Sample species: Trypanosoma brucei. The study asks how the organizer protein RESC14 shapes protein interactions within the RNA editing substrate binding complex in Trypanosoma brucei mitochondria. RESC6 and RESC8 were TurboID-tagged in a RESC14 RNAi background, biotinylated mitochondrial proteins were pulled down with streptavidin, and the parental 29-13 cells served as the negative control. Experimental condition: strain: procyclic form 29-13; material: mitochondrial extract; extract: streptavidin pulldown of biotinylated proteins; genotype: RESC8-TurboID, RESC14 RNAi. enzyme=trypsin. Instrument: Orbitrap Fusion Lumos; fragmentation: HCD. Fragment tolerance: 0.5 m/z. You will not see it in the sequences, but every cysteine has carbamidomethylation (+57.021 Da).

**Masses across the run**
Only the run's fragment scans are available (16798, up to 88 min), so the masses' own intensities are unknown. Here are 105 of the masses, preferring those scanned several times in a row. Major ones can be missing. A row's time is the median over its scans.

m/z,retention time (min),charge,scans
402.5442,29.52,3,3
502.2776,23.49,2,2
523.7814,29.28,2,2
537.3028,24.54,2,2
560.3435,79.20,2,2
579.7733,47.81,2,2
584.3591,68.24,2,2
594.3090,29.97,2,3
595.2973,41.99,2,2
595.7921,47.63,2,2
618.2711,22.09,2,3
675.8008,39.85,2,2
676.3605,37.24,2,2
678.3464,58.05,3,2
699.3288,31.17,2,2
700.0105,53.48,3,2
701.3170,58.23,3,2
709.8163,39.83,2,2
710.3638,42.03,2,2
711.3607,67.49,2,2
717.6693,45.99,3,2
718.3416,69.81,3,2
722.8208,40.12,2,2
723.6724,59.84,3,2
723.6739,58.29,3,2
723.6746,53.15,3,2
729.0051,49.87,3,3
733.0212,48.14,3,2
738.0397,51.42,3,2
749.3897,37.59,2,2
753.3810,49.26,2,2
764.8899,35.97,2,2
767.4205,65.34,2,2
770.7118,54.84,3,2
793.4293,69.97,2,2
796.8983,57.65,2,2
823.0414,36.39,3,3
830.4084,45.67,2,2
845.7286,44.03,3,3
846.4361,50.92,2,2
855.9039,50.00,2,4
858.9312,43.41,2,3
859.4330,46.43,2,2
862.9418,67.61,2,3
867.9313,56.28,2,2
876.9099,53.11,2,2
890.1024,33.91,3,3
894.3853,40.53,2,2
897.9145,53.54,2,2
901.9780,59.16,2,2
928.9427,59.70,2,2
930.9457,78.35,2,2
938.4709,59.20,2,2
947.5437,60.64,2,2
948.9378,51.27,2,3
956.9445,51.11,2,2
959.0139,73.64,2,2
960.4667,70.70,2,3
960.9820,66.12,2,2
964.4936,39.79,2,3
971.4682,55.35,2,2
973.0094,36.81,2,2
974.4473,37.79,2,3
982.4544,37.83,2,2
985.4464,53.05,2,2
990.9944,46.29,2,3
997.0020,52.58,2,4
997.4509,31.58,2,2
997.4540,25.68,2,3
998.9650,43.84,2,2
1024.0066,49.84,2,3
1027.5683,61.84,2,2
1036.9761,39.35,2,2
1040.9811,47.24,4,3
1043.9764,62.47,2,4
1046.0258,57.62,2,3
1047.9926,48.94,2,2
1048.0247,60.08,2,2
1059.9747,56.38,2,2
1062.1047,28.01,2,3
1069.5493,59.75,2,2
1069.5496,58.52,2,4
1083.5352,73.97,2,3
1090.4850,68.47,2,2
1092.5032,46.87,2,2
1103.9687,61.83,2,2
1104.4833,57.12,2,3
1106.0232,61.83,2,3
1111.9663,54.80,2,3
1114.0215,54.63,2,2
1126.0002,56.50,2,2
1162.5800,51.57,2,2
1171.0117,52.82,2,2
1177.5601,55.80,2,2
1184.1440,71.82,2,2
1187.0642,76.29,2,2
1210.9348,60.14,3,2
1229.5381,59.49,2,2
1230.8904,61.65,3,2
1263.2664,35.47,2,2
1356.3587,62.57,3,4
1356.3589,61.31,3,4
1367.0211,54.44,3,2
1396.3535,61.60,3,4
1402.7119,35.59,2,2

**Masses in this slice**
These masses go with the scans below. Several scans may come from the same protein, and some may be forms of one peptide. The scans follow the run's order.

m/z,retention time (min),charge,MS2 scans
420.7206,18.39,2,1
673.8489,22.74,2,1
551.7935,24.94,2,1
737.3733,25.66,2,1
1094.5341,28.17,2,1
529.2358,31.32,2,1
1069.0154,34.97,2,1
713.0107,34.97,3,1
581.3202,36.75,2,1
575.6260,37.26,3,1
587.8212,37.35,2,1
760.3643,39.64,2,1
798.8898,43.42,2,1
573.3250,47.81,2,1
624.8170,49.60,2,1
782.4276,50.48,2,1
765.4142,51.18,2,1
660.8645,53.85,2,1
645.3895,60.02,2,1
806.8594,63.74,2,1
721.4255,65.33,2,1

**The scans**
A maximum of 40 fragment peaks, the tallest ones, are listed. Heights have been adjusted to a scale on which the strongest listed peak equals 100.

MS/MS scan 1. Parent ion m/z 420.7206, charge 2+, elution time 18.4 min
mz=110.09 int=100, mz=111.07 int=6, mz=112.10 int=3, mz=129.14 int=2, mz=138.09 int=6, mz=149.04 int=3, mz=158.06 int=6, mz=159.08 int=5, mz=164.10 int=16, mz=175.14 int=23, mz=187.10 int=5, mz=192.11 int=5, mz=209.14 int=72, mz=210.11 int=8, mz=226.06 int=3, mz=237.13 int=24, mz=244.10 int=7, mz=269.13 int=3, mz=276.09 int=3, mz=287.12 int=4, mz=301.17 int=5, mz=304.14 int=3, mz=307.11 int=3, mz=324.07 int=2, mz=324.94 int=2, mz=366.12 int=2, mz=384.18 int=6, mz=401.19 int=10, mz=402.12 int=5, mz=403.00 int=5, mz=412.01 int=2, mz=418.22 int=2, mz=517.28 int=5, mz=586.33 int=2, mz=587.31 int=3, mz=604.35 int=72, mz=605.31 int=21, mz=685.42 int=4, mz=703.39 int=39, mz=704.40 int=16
Call: HVSVNER
Certainty: very high, 99%
Fragment matches: 158.06: y1-17 | 175.14: y1 | 209.14: a2 | 237.13: b2 | 287.12: y2-17 | 304.14: y2 | 401.19: y3-17 | 418.22: y3 | 517.28: y4 | 586.33: y5-18 | 587.31: y5-17 | 604.35: y5 | 605.31: y5 iso1 | 685.42: y6-18 | 703.39: y6 | 704.40: y6 iso1

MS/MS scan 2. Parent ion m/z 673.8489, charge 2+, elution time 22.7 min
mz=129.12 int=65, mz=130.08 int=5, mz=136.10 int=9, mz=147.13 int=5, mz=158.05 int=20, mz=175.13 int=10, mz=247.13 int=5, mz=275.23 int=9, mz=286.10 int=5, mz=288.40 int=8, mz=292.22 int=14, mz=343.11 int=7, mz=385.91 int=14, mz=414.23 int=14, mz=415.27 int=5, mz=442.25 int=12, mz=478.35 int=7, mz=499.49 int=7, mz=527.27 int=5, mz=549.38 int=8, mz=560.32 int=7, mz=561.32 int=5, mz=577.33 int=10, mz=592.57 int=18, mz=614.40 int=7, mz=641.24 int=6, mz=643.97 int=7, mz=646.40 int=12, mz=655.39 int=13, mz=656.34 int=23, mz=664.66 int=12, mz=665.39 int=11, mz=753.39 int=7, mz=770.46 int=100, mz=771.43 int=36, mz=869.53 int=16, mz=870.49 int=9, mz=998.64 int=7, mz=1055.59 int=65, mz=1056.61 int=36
Call: YKGEVPPHYTR
Certainty: very high, 99%
Fragment matches: 158.05: y1-17 | 175.13: y1 | 275.23: b2-17 | 292.22: b2 | 385.91: y6(2+) | 478.35: b4 | 549.38: a5 | 560.32: b5-17 | 577.33: b5 | 592.57: y10(2+) | 646.40: a6 | 655.39: y5-18 | 656.34: b6-18 or y5-17 | 664.66: prec-18(2+) | 770.46: y6 | 869.53: y7 | 870.49: y7 iso1 | 998.64: y8 | 1055.59: y9 | 1056.61: y9 iso1

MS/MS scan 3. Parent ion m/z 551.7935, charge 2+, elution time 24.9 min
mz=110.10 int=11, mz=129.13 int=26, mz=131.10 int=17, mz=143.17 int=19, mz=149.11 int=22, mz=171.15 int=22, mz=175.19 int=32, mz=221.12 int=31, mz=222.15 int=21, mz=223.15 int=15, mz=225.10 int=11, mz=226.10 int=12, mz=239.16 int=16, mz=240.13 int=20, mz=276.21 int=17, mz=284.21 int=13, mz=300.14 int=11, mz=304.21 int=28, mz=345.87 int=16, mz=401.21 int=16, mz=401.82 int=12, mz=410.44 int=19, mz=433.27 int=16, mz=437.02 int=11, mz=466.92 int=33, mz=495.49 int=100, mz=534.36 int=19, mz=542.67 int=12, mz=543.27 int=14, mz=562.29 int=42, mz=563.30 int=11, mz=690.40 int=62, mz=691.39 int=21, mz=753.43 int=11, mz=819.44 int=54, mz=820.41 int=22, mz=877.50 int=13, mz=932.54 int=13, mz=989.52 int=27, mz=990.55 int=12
Call: LGLEKEEER
Certainty: very high, 99%
Fragment matches: 143.17: a2 | 171.15: b2 | 175.19: y1 | 284.21: b3 | 304.21: y2 | 345.87: y5(2+) | 410.44: y6(2+) | 433.27: y3 | 466.92: y7(2+) | 495.49: y8(2+) | 542.67: prec-18(2+) | 562.29: y4 | 563.30: y4 iso1 | 690.40: y5 | 691.39: y5 iso1 | 819.44: y6 | 820.41: y6 iso1 | 932.54: y7 | 989.52: y8 | 990.55: y8 iso1

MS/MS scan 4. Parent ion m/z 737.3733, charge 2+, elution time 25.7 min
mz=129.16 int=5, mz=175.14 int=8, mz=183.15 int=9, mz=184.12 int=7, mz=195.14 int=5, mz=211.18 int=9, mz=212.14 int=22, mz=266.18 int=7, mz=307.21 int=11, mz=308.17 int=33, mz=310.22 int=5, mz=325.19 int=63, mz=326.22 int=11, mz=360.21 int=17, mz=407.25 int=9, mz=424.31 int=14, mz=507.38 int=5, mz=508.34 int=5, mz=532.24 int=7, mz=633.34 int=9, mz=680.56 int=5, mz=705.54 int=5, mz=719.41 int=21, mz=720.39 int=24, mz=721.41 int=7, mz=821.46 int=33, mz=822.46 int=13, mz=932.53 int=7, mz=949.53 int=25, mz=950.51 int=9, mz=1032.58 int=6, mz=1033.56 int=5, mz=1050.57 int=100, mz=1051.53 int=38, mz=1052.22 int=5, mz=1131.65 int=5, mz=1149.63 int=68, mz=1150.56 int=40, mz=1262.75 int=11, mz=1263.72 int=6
Call: NPIVTQTSTGDNAR
Certainty: very high, 99%
Fragment matches: 175.14: y1 | 195.14: b2-17 | 212.14: b2 | 307.21: b3-18 | 308.17: b3-17 | 325.19: b3 | 360.21: y3 | 407.25: b4-17 | 424.31: b4 | 507.38: b5-18 | 508.34: b5-17 | 532.24: y5 | 633.34: y6 | 680.56: y13(2+) | 720.39: y7 | 721.41: y7 iso1 | 821.46: y8 | 822.46: y8 iso1 | 932.53: y9-17 | 949.53: y9 | 950.51: y9 iso1 | 1032.58: y10-18 | 1050.57: y10 | 1051.53: y10 iso1 | 1131.65: y11-18 | 1149.63: y11 | 1150.56: y11 iso1 | 1262.75: y12 | 1263.72: y12 iso1

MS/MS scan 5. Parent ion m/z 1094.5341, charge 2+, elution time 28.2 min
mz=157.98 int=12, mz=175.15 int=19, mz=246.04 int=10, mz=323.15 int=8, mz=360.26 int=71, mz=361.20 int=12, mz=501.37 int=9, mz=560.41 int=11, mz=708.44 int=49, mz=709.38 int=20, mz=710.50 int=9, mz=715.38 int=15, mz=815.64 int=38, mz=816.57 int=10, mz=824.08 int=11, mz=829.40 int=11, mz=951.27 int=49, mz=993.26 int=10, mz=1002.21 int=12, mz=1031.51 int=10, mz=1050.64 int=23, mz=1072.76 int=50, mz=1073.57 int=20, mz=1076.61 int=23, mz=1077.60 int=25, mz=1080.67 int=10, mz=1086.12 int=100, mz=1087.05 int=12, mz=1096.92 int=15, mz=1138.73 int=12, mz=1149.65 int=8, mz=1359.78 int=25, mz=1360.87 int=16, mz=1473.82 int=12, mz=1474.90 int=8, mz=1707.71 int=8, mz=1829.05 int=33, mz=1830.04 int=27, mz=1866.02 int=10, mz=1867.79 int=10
Relative to scan 4, this peptide measures about 714.32 Da heavier. The peaks in common include scan 4's y1, y3, y10 and y11. Moved by the same mass: that scan's b4 to 1138.73 (b11 here).
Call: SAEAAERNPIVTQTSTGDNAR
Certainty: very high, 99%
Fragment matches: 175.15: y1 | 360.26: y3 | 361.20: y3 iso1 | 715.38: b7 | 815.64: y15(2+) | 829.40: b8 | 951.27: y18(2+) | 1050.64: y10 | 1138.73: b11 | 1149.65: y11 | 1359.78: y13 | 1360.87: y13 iso1 | 1473.82: y14 | 1474.90: y14 iso1 | 1829.05: b18 | 1830.04: y17

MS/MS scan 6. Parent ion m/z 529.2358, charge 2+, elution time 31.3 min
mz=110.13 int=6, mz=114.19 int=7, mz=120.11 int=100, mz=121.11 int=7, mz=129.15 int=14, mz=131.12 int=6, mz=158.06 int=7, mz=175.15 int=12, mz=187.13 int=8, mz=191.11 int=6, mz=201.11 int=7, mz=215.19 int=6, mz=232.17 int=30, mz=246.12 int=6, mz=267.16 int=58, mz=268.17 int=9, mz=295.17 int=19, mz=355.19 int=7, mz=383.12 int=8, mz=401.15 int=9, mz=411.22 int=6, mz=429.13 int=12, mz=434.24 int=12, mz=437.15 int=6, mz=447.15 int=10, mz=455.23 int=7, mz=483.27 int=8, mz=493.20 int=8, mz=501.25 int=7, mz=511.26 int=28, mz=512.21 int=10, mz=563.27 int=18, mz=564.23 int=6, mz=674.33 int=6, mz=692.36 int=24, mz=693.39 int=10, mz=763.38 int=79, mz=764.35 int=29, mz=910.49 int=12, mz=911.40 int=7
Call: FFAEESDGR
Certainty: very high, 99%
Fragment matches: 158.06: y1-17 | 175.15: y1 | 215.19: y2-17 | 232.17: y2 | 267.16: a2 | 295.17: b2 | 434.24: y4 | 563.27: y5 | 564.23: y5 iso1 | 674.33: y6-18 | 692.36: y6 | 693.39: y6 iso1 | 763.38: y7 | 764.35: y7 iso1 | 910.49: y8 | 911.40: y8 iso1

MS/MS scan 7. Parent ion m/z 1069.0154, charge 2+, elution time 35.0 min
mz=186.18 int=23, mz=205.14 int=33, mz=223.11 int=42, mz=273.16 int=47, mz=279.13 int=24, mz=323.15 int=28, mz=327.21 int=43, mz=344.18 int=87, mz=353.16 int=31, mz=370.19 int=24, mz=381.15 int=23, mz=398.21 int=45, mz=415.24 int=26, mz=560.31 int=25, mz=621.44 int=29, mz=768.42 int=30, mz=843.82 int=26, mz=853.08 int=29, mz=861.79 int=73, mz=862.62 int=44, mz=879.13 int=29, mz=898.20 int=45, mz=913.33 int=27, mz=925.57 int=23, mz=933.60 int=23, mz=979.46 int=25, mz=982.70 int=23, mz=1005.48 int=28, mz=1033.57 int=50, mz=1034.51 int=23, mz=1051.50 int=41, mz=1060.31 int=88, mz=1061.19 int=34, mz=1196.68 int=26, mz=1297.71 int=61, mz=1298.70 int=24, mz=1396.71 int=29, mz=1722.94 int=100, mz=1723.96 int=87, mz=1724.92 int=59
Call: SANAAPTQVTYHQAMNAYAK
Certainty: very high, 99%
Fragment matches: 273.16: b3 | 327.21: b4-17 | 344.18: b4 | 381.15: y3 | 398.21: b5-17 | 415.24: b5 | 621.44: b12(2+) | 768.42: y7 | 853.08: y15-18(2+) | 861.79: y15(2+) | 879.13: b17(2+) | 1033.57: y9 | 1034.51: y9 iso1 | 1060.31: prec-18(2+) | 1196.68: y10 | 1297.71: y11 | 1298.70: y11 iso1 | 1396.71: y12 | 1722.94: y15 | 1723.96: y15 iso1

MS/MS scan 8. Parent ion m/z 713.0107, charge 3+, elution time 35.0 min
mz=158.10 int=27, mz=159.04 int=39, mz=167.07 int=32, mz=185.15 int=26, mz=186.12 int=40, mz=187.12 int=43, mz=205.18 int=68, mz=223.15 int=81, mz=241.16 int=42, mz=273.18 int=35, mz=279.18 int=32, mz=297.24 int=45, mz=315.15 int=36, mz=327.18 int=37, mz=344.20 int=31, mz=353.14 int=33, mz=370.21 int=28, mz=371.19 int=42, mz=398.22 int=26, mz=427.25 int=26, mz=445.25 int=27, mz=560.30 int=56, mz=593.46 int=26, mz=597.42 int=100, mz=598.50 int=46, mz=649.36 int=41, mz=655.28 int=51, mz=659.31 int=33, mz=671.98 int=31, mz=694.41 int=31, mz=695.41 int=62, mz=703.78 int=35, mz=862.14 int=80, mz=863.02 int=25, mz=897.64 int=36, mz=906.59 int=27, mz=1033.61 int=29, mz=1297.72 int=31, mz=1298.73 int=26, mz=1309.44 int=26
Same neutral mass as scan 7, at another charge and at about the same time. The peaks in common include that scan's b3, b4, y9, y11 and y15(2+).
Call: SANAAPTQVTYHQAMNAYAK
Certainty: high, 90%
Fragment matches: 159.04: b2 | 273.18: b3 | 344.20: b4 | 398.22: b5-17 | 427.25: y11-18(3+) | 649.36: y11(2+) | 862.14: y15(2+) | 897.64: y16(2+) | 1033.61: y9 | 1297.72: y11 | 1298.73: y11 iso1

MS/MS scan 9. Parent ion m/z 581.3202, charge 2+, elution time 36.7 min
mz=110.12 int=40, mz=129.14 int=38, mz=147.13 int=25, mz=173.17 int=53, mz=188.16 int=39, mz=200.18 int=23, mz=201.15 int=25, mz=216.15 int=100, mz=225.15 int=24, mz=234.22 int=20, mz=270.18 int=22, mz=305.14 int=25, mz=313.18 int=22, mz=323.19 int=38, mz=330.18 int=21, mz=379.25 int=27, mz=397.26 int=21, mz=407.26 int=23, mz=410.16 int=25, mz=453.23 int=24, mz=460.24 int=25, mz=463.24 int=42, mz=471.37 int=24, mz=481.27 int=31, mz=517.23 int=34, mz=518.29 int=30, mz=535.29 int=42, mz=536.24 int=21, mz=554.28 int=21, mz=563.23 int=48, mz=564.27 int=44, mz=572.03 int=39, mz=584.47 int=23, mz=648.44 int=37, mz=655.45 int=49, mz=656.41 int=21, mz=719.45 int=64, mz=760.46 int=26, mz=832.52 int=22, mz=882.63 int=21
Call: NTNIAIQM(+15.99)IK
Certainty: very high, 99%
Fragment matches: 129.14: y1-18 | 147.13: y1 | 188.16: a2 | 216.15: b2 | 313.18: b3-17 | 330.18: b3 | 407.26: y3 | 517.23: y4-18 | 535.29: y4 | 572.03: prec-18(2+) | 648.44: y5 | 719.45: y6 | 832.52: y7

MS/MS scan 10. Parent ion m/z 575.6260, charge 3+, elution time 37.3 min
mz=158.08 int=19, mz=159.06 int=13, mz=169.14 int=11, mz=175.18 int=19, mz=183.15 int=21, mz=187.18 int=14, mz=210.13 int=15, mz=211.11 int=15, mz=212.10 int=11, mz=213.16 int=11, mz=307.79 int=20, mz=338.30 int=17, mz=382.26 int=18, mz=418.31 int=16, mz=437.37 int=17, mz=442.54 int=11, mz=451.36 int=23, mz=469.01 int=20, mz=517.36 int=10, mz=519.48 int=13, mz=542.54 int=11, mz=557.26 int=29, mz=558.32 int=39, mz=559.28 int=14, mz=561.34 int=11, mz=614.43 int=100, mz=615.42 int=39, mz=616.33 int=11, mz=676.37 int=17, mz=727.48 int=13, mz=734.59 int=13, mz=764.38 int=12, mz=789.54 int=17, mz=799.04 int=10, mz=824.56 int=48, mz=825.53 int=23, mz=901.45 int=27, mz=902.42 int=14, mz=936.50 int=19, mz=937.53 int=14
Call: KEFDEDHPLPVVGSR
Certainty: very high, 99%
Fragment matches: 175.18: y1 | 307.79: y6(2+) | 418.31: y4 | 451.36: b7(2+) | 517.36: y5 | 614.43: y6 | 615.42: y6 iso1 | 727.48: y7 | 734.59: y13(2+) | 764.38: b6 | 799.04: y14(2+) | 824.56: y8 | 825.53: y8 iso1 | 901.45: b7 | 902.42: b7 iso1

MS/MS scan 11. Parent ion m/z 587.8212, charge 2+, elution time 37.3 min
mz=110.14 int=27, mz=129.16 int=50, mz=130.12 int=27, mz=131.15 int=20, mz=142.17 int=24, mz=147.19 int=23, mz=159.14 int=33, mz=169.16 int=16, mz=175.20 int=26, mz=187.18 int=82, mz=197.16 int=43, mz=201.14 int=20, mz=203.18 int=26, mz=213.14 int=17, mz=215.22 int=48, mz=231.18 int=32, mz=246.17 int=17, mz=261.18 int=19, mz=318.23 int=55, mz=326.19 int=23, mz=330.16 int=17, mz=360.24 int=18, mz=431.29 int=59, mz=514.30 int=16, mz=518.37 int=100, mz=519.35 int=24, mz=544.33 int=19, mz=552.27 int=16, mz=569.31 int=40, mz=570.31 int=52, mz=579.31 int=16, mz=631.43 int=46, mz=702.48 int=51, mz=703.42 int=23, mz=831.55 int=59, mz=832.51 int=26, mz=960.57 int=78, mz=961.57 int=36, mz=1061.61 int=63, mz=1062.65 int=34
Call: ITEEAISLGNK
Certainty: very high, 99%
Fragment matches: 129.16: y1-18 | 147.19: y1 | 187.18: a2 | 197.16: b2-18 | 215.22: b2 | 261.18: y2 | 318.23: y3 | 326.19: b3-18 | 431.29: y4 | 518.37: y5 | 519.35: y5 iso1 | 544.33: b5 | 631.43: y6 | 702.48: y7 | 703.42: y7 iso1 | 831.55: y8 | 832.51: y8 iso1 | 960.57: y9 | 961.57: y9 iso1 | 1061.61: y10 | 1062.65: y10 iso1

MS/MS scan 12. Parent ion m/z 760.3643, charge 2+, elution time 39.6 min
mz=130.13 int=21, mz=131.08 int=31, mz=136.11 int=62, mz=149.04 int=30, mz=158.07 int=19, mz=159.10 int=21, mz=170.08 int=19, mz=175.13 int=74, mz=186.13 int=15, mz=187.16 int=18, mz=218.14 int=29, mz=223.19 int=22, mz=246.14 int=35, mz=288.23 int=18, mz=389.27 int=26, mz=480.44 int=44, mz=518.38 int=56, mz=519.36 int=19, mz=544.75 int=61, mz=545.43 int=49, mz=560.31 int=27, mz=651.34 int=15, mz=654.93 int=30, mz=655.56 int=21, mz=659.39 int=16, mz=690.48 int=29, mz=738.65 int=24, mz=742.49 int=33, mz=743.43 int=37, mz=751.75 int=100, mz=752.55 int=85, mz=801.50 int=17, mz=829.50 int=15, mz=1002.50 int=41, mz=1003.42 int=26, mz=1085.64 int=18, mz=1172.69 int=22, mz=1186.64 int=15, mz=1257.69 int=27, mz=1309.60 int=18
Call: NMADELRGDETLR
Certainty: very high, 99%
Fragment matches: 158.07: y1-17 | 175.13: y1 | 218.14: a2 | 246.14: b2 | 288.23: y2 | 389.27: y3 | 480.44: y8(2+) | 518.38: y4 | 519.36: y4 iso1 | 544.75: y9(2+) | 690.48: y6 | 751.75: prec-18(2+) | 829.50: y7-17 | 1002.50: b9 | 1003.42: b9 iso1 | 1186.64: y10-17 | 1257.69: y11-17

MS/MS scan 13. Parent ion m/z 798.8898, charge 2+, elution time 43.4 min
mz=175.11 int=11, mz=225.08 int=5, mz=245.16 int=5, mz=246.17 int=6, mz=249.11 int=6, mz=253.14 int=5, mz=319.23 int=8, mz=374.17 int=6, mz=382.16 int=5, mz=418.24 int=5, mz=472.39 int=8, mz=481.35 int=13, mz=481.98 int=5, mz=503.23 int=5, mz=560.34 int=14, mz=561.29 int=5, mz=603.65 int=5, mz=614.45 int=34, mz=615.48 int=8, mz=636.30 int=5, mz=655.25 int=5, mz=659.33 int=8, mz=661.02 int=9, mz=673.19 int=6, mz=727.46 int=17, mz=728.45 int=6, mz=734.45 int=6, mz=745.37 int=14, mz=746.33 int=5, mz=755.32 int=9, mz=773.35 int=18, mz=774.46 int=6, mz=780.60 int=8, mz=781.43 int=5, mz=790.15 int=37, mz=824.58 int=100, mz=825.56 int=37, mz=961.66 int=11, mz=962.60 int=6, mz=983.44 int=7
Relative to scan 10, the neutral mass is about 128.09 Da lighter. Shared peaks include that scan's y1, y4, y6, y7, y8 and y13(2+). Shifted by that mass: that scan's b6 to 636.30 (b5 here), b7 to 773.35 (b6 here).
Call: EFDEDHPLPVVGSR
Certainty: very high, 99%
Fragment matches: 175.11: y1 | 245.16: y2-17 | 249.11: a2 | 319.23: y3 | 374.17: b3-18 | 418.24: y4 | 472.39: y9-18(2+) | 481.35: y9(2+) | 503.23: b4-18 | 614.45: y6 | 615.48: y6 iso1 | 636.30: b5 | 661.02: y12(2+) | 727.46: y7 | 728.45: y7 iso1 | 734.45: y13(2+) | 745.37: a6 | 755.32: b6-18 | 773.35: b6 | 774.46: b6 iso1 | 790.15: prec-18(2+) | 824.58: y8 | 825.56: y8 iso1 | 961.66: y9 | 962.60: y9 iso1 | 983.44: b8

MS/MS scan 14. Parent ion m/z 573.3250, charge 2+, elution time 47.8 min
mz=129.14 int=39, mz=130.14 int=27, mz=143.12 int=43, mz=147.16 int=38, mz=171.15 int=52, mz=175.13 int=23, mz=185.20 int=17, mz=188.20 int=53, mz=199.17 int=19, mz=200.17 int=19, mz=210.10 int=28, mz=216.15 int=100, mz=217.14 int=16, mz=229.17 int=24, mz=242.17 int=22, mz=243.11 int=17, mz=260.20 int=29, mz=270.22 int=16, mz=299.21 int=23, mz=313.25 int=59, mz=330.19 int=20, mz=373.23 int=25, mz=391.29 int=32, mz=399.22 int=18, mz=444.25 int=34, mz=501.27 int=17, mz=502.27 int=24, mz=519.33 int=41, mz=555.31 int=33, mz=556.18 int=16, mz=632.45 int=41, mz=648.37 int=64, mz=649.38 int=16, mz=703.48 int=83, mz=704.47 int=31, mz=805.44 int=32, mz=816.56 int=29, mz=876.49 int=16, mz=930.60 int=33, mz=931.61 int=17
Relative to scan 9, this peptide measures about 15.99 Da lighter. Shared peaks include that scan's b2, b3 and y1. Shifted by that mass: scan 9's y3 to 391.29, y4 to 519.33, y5 to 632.45, y6 to 703.48, y7 to 816.56.
Call: NTNIAIQMIK
Certainty: very high, 99%
Fragment matches: 129.14: y1-18 | 147.16: y1 | 188.20: a2 | 199.17: b2-17 | 216.15: b2 | 242.17: y2-18 | 260.20: y2 | 313.25: b3-17 | 330.19: b3 | 373.23: y3-18 | 391.29: y3 | 501.27: y4-18 | 502.27: y4-17 | 519.33: y4 | 632.45: y5 | 703.48: y6 | 704.47: y6 iso1 | 816.56: y7 | 930.60: y8 | 931.61: y8 iso1

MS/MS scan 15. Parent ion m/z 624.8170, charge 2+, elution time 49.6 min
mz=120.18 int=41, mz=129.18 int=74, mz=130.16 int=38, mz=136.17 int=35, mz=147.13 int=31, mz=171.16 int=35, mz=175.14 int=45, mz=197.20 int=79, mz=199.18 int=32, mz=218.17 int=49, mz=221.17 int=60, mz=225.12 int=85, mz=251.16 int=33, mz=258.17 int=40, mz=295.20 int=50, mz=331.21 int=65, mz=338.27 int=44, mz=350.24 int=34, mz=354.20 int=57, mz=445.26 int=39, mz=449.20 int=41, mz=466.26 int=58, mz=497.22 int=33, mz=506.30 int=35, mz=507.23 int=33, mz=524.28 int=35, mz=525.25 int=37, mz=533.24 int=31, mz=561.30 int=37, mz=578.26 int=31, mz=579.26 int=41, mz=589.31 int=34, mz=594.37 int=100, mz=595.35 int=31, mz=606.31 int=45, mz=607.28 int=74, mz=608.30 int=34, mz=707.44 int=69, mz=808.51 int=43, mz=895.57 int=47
Call: (-17.03)-QIESTLQQYR
Certainty: very high, 99%
Fragment matches: 136.17: Imm-Y | 175.14: y1 | 197.20: a2 | 225.12: b2 | 338.27: y2 | 354.20: b3 | 466.26: y3 | 524.28: b5-18 | 594.37: y4 | 595.35: y4 iso1 | 707.44: y5 | 808.51: y6 | 895.57: y7

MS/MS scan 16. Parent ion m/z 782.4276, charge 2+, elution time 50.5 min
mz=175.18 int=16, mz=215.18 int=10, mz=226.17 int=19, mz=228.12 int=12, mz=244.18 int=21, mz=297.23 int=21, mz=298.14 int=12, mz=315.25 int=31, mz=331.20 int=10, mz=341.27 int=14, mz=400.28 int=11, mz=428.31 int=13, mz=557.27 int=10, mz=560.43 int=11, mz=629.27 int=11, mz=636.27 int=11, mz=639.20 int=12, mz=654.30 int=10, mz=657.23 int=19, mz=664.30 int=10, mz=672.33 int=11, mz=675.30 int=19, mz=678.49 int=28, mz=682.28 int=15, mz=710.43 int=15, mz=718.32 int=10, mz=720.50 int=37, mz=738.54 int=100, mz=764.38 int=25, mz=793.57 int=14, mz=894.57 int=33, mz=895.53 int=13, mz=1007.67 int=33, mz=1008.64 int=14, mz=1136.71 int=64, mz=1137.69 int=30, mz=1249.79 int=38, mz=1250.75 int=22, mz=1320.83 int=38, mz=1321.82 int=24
Call: DKAIELTDAYLGVR
Certainty: very high, 99%
Fragment matches: 175.18: y1 | 226.17: b2-18 | 244.18: b2 | 297.23: b3-18 | 315.25: b3 | 331.20: y3 | 400.28: a4 | 428.31: b4 | 557.27: b5 | 678.49: y6 | 793.57: y7 | 894.57: y8 | 895.53: y8 iso1 | 1007.67: y9 | 1008.64: y9 iso1 | 1136.71: y10 | 1137.69: y10 iso1 | 1249.79: y11 | 1250.75: y11 iso1 | 1320.83: y12 | 1321.82: y12 iso1

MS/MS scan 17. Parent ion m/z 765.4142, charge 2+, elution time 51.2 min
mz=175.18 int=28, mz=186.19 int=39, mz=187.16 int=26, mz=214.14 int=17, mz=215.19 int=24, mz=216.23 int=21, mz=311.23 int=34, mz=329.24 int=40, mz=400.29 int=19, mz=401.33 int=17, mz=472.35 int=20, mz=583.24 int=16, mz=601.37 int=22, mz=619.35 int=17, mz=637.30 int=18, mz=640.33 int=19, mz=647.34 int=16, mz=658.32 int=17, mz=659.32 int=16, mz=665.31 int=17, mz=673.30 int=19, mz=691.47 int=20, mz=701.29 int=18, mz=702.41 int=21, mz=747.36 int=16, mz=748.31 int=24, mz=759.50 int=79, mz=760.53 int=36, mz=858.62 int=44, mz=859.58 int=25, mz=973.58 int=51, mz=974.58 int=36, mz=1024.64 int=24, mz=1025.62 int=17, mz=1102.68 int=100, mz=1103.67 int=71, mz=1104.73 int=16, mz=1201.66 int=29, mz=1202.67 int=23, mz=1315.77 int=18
Call: LTNVEDVGTEALLR
Certainty: very high, 99%
Fragment matches: 175.18: y1 | 215.19: b2 | 311.23: b3-18 | 329.24: b3 | 400.29: a4 | 401.33: y3 | 472.35: y4 | 601.37: y5 | 658.32: y12(2+) | 702.41: y6 | 759.50: y7 | 760.53: y7 iso1 | 858.62: y8 | 859.58: y8 iso1 | 973.58: y9 | 974.58: y9 iso1 | 1102.68: y10 | 1103.67: y10 iso1 | 1201.66: y11 | 1202.67: y11 iso1 | 1315.77: y12

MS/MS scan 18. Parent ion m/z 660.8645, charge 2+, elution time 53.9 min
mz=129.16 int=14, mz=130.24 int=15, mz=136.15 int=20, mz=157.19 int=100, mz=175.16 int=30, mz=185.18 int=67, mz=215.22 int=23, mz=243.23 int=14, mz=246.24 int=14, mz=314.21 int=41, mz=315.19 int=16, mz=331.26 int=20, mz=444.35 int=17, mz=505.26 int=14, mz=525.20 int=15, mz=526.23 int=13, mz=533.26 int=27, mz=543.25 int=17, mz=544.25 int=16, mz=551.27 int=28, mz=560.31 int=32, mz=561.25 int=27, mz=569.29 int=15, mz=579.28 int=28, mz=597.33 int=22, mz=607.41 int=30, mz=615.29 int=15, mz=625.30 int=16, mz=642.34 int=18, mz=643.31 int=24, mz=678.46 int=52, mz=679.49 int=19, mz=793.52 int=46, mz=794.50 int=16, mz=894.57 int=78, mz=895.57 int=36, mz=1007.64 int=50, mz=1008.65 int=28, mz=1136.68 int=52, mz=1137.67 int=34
Compared with scan 16, the neutral mass is about 243.13 Da lighter. Recurring here: that scan's y1, y3, y6, y7, y8, y9 and y10. Shifted by that mass: scan 16's b4 to 185.18 (b2 here), b5 to 314.21 (b3 here).
Call: AIELTDAYLGVR
Certainty: very high, 99%
Fragment matches: 136.15: Imm-Y | 157.19: a2 | 175.16: y1 | 185.18: b2 | 314.21: b3 | 331.26: y3 | 444.35: y4 | 607.41: y5 | 625.30: b6-18 or y11(2+) | 643.31: b6 | 678.46: y6 | 679.49: y6 iso1 | 793.52: y7 | 794.50: y7 iso1 | 894.57: y8 | 895.57: y8 iso1 | 1007.64: y9 | 1008.65: y9 iso1 | 1136.68: y10 | 1137.67: y10 iso1

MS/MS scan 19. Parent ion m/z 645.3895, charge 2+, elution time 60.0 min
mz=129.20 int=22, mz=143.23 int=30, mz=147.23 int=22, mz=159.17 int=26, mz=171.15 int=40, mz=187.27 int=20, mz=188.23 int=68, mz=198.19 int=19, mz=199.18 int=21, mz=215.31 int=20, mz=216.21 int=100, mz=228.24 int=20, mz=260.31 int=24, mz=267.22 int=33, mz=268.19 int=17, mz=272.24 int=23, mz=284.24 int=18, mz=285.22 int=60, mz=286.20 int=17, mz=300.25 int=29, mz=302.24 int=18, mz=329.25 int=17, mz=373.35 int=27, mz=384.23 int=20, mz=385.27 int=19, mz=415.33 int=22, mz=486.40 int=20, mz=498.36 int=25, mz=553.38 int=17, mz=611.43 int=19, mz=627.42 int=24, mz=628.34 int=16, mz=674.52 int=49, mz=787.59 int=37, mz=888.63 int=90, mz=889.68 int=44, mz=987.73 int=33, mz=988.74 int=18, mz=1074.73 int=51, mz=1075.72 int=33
Call: NTSVTLSTLLLK
Certainty: very high, 99%
Fragment matches: 129.20: y1-18 | 147.23: y1 | 188.23: a2 | 198.19: b2-18 | 199.18: b2-17 | 216.21: b2 | 260.31: y2 | 285.22: b3-18 | 373.35: y3 | 384.23: b4-18 | 486.40: y4 | 674.52: y6 | 787.59: y7 | 888.63: y8 | 889.68: y8 iso1 | 987.73: y9 | 988.74: y9 iso1 | 1074.73: y10 | 1075.72: y10 iso1

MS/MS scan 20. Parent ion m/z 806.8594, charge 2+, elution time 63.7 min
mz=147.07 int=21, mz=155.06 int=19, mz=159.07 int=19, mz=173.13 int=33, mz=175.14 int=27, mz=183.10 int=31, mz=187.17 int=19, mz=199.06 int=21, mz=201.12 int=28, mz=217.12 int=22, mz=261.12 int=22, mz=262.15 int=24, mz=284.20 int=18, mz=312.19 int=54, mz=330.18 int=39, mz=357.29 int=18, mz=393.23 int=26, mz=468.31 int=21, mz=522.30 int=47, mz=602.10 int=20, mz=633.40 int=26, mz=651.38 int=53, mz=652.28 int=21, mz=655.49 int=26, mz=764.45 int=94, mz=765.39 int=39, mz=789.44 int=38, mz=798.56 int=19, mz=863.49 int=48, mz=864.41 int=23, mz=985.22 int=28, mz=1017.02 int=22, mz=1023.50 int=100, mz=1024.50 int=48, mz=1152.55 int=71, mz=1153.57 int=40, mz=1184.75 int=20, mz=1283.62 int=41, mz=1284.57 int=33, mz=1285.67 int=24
Call: LSEMECVLEEMSR
Certainty: very high, 99%
Fragment matches: 173.13: a2 | 175.14: y1 | 183.10: b2-18 | 201.12: b2 | 262.15: y2 | 312.19: b3-18 | 330.18: b3 | 393.23: y3 | 522.30: y4 | 633.40: y5-18 or y10-18(2+) | 651.38: y5 | 652.28: y5 iso1 | 764.45: y6 | 765.39: y6 iso1 | 863.49: y7 | 864.41: y7 iso1 | 1023.50: y8 | 1024.50: y8 iso1 | 1152.55: y9 | 1153.57: y9 iso1 | 1283.62: y10 | 1284.57: y10 iso1

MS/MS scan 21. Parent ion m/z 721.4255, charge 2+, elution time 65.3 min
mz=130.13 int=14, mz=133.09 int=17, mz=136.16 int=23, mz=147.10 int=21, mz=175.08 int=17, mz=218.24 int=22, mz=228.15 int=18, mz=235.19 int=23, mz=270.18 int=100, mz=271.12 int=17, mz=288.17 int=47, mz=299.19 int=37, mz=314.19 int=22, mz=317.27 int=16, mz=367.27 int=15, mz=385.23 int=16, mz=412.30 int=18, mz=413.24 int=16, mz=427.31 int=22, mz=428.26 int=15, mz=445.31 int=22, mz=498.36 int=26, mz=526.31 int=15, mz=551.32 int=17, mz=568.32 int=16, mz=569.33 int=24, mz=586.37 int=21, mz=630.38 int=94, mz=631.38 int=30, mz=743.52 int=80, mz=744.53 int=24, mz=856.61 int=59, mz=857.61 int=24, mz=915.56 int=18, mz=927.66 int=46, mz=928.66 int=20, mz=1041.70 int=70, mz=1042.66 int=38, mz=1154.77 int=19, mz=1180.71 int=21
Call: SSLLNALLGQQVAK
Certainty: very high, 99%
Fragment matches: 130.13: y1-17 | 147.10: a2 or y1 | 175.08: b2 | 218.24: y2 | 270.18: b3-18 | 288.17: b3 | 299.19: y3-18 | 317.27: y3 | 427.31: y4-18 | 445.31: y4 | 498.36: b5-17 | 568.32: b6-18 | 569.33: b6-17 | 586.37: b6 | 630.38: y6 | 631.38: y6 iso1 | 743.52: y7 | 744.53: y7 iso1 | 856.61: y8 | 857.61: y8 iso1 | 927.66: y9 | 928.66: y9 iso1 | 1041.70: y10 | 1042.66: y10 iso1 | 1154.77: y11

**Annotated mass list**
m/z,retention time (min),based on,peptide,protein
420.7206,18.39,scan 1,HVSVNER,Pentacotripeptide-repeat region of PRORP domain-containing protein (Q38DD7)
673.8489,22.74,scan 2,YKGEVPPHYTR,Tb05.26K5.220
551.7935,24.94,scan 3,LGLEKEEER,Tb07.22O10.800
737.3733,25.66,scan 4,NPIVTQTSTGDNAR,Tb05.26K5.220
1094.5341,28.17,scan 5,SAEAAERNPIVTQTSTGDNAR,Tb05.26K5.220
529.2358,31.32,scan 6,FFAEESDGR,Tb07.22O10.800
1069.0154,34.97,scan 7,SANAAPTQVTYHQAMNAYAK,Pentacotripeptide-repeat region of PRORP domain-containing protein (Q38DD7)
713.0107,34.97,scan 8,SANAAPTQVTYHQAMNAYAK,Pentacotripeptide-repeat region of PRORP domain-containing protein (Q38DD7)
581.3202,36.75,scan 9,NTNIAIQM(+15.99)IK,Tb05.26K5.220
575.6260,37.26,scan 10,KEFDEDHPLPVVGSR,Large ribosomal subunit protein uL15/eL18 domain-containing protein (Q57U68)
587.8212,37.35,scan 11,ITEEAISLGNK,Tb07.22O10.800
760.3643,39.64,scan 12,NMADELRGDETLR,Pentacotripeptide-repeat region of PRORP domain-containing protein (Q38DD7)
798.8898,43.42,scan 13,EFDEDHPLPVVGSR,Large ribosomal subunit protein uL15/eL18 domain-containing protein (Q57U68)
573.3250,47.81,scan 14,NTNIAIQMIK,Tb05.26K5.220
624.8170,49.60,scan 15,(-17.03)-QIESTLQQYR,Tb05.26K5.220
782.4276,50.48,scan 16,DKAIELTDAYLGVR,Tb07.22O10.800
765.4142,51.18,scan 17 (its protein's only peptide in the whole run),LTNVEDVGTEALLR,Uncharacterized protein (Q382Q7) (rests on one peptide)
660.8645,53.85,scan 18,AIELTDAYLGVR,Tb07.22O10.800
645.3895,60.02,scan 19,NTSVTLSTLLLK,Pentacotripeptide-repeat region of PRORP domain-containing protein (Q38DD7)
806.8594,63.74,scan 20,LSEMECVLEEMSR,Pentacotripeptide-repeat region of PRORP domain-containing protein (Q38DD7)
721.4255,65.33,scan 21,SSLLNALLGQQVAK,Tb07.22O10.800

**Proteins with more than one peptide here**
- Scans 1, 7, 8, 12, 19 and 20: 5 peptides of Pentacotripeptide-repeat region of PRORP domain-containing protein (Tb09.211.3720, Q38DD7). These scans cover residues 170-182, 612-618, 737-769 and 964-975 of its 1022 residues.
- Scans 2, 4, 5, 9, 14 and 15: 5 peptides of Uncharacterized protein (Tb05.26K5.220, Q57ZW9). These scans cover residues 43-52, 54-64, 209-218 and 317-337 of its 370 residues.
- Scans 3, 6, 11, 16, 18 and 21: 6 peptides of EngB-type G domain-containing protein (Tb07.22O10.800, Q57XL1). These scans cover residues 151-161, 234-247, 309-322, 440-448 and 740-748 of its 900 residues.
- Scans 10 and 13: 2 peptides of Large ribosomal subunit protein uL15/eL18 domain-containing protein (Tb05.6E7.1030, Q57U68). These scans cover residues 55-69 of its 374 residues.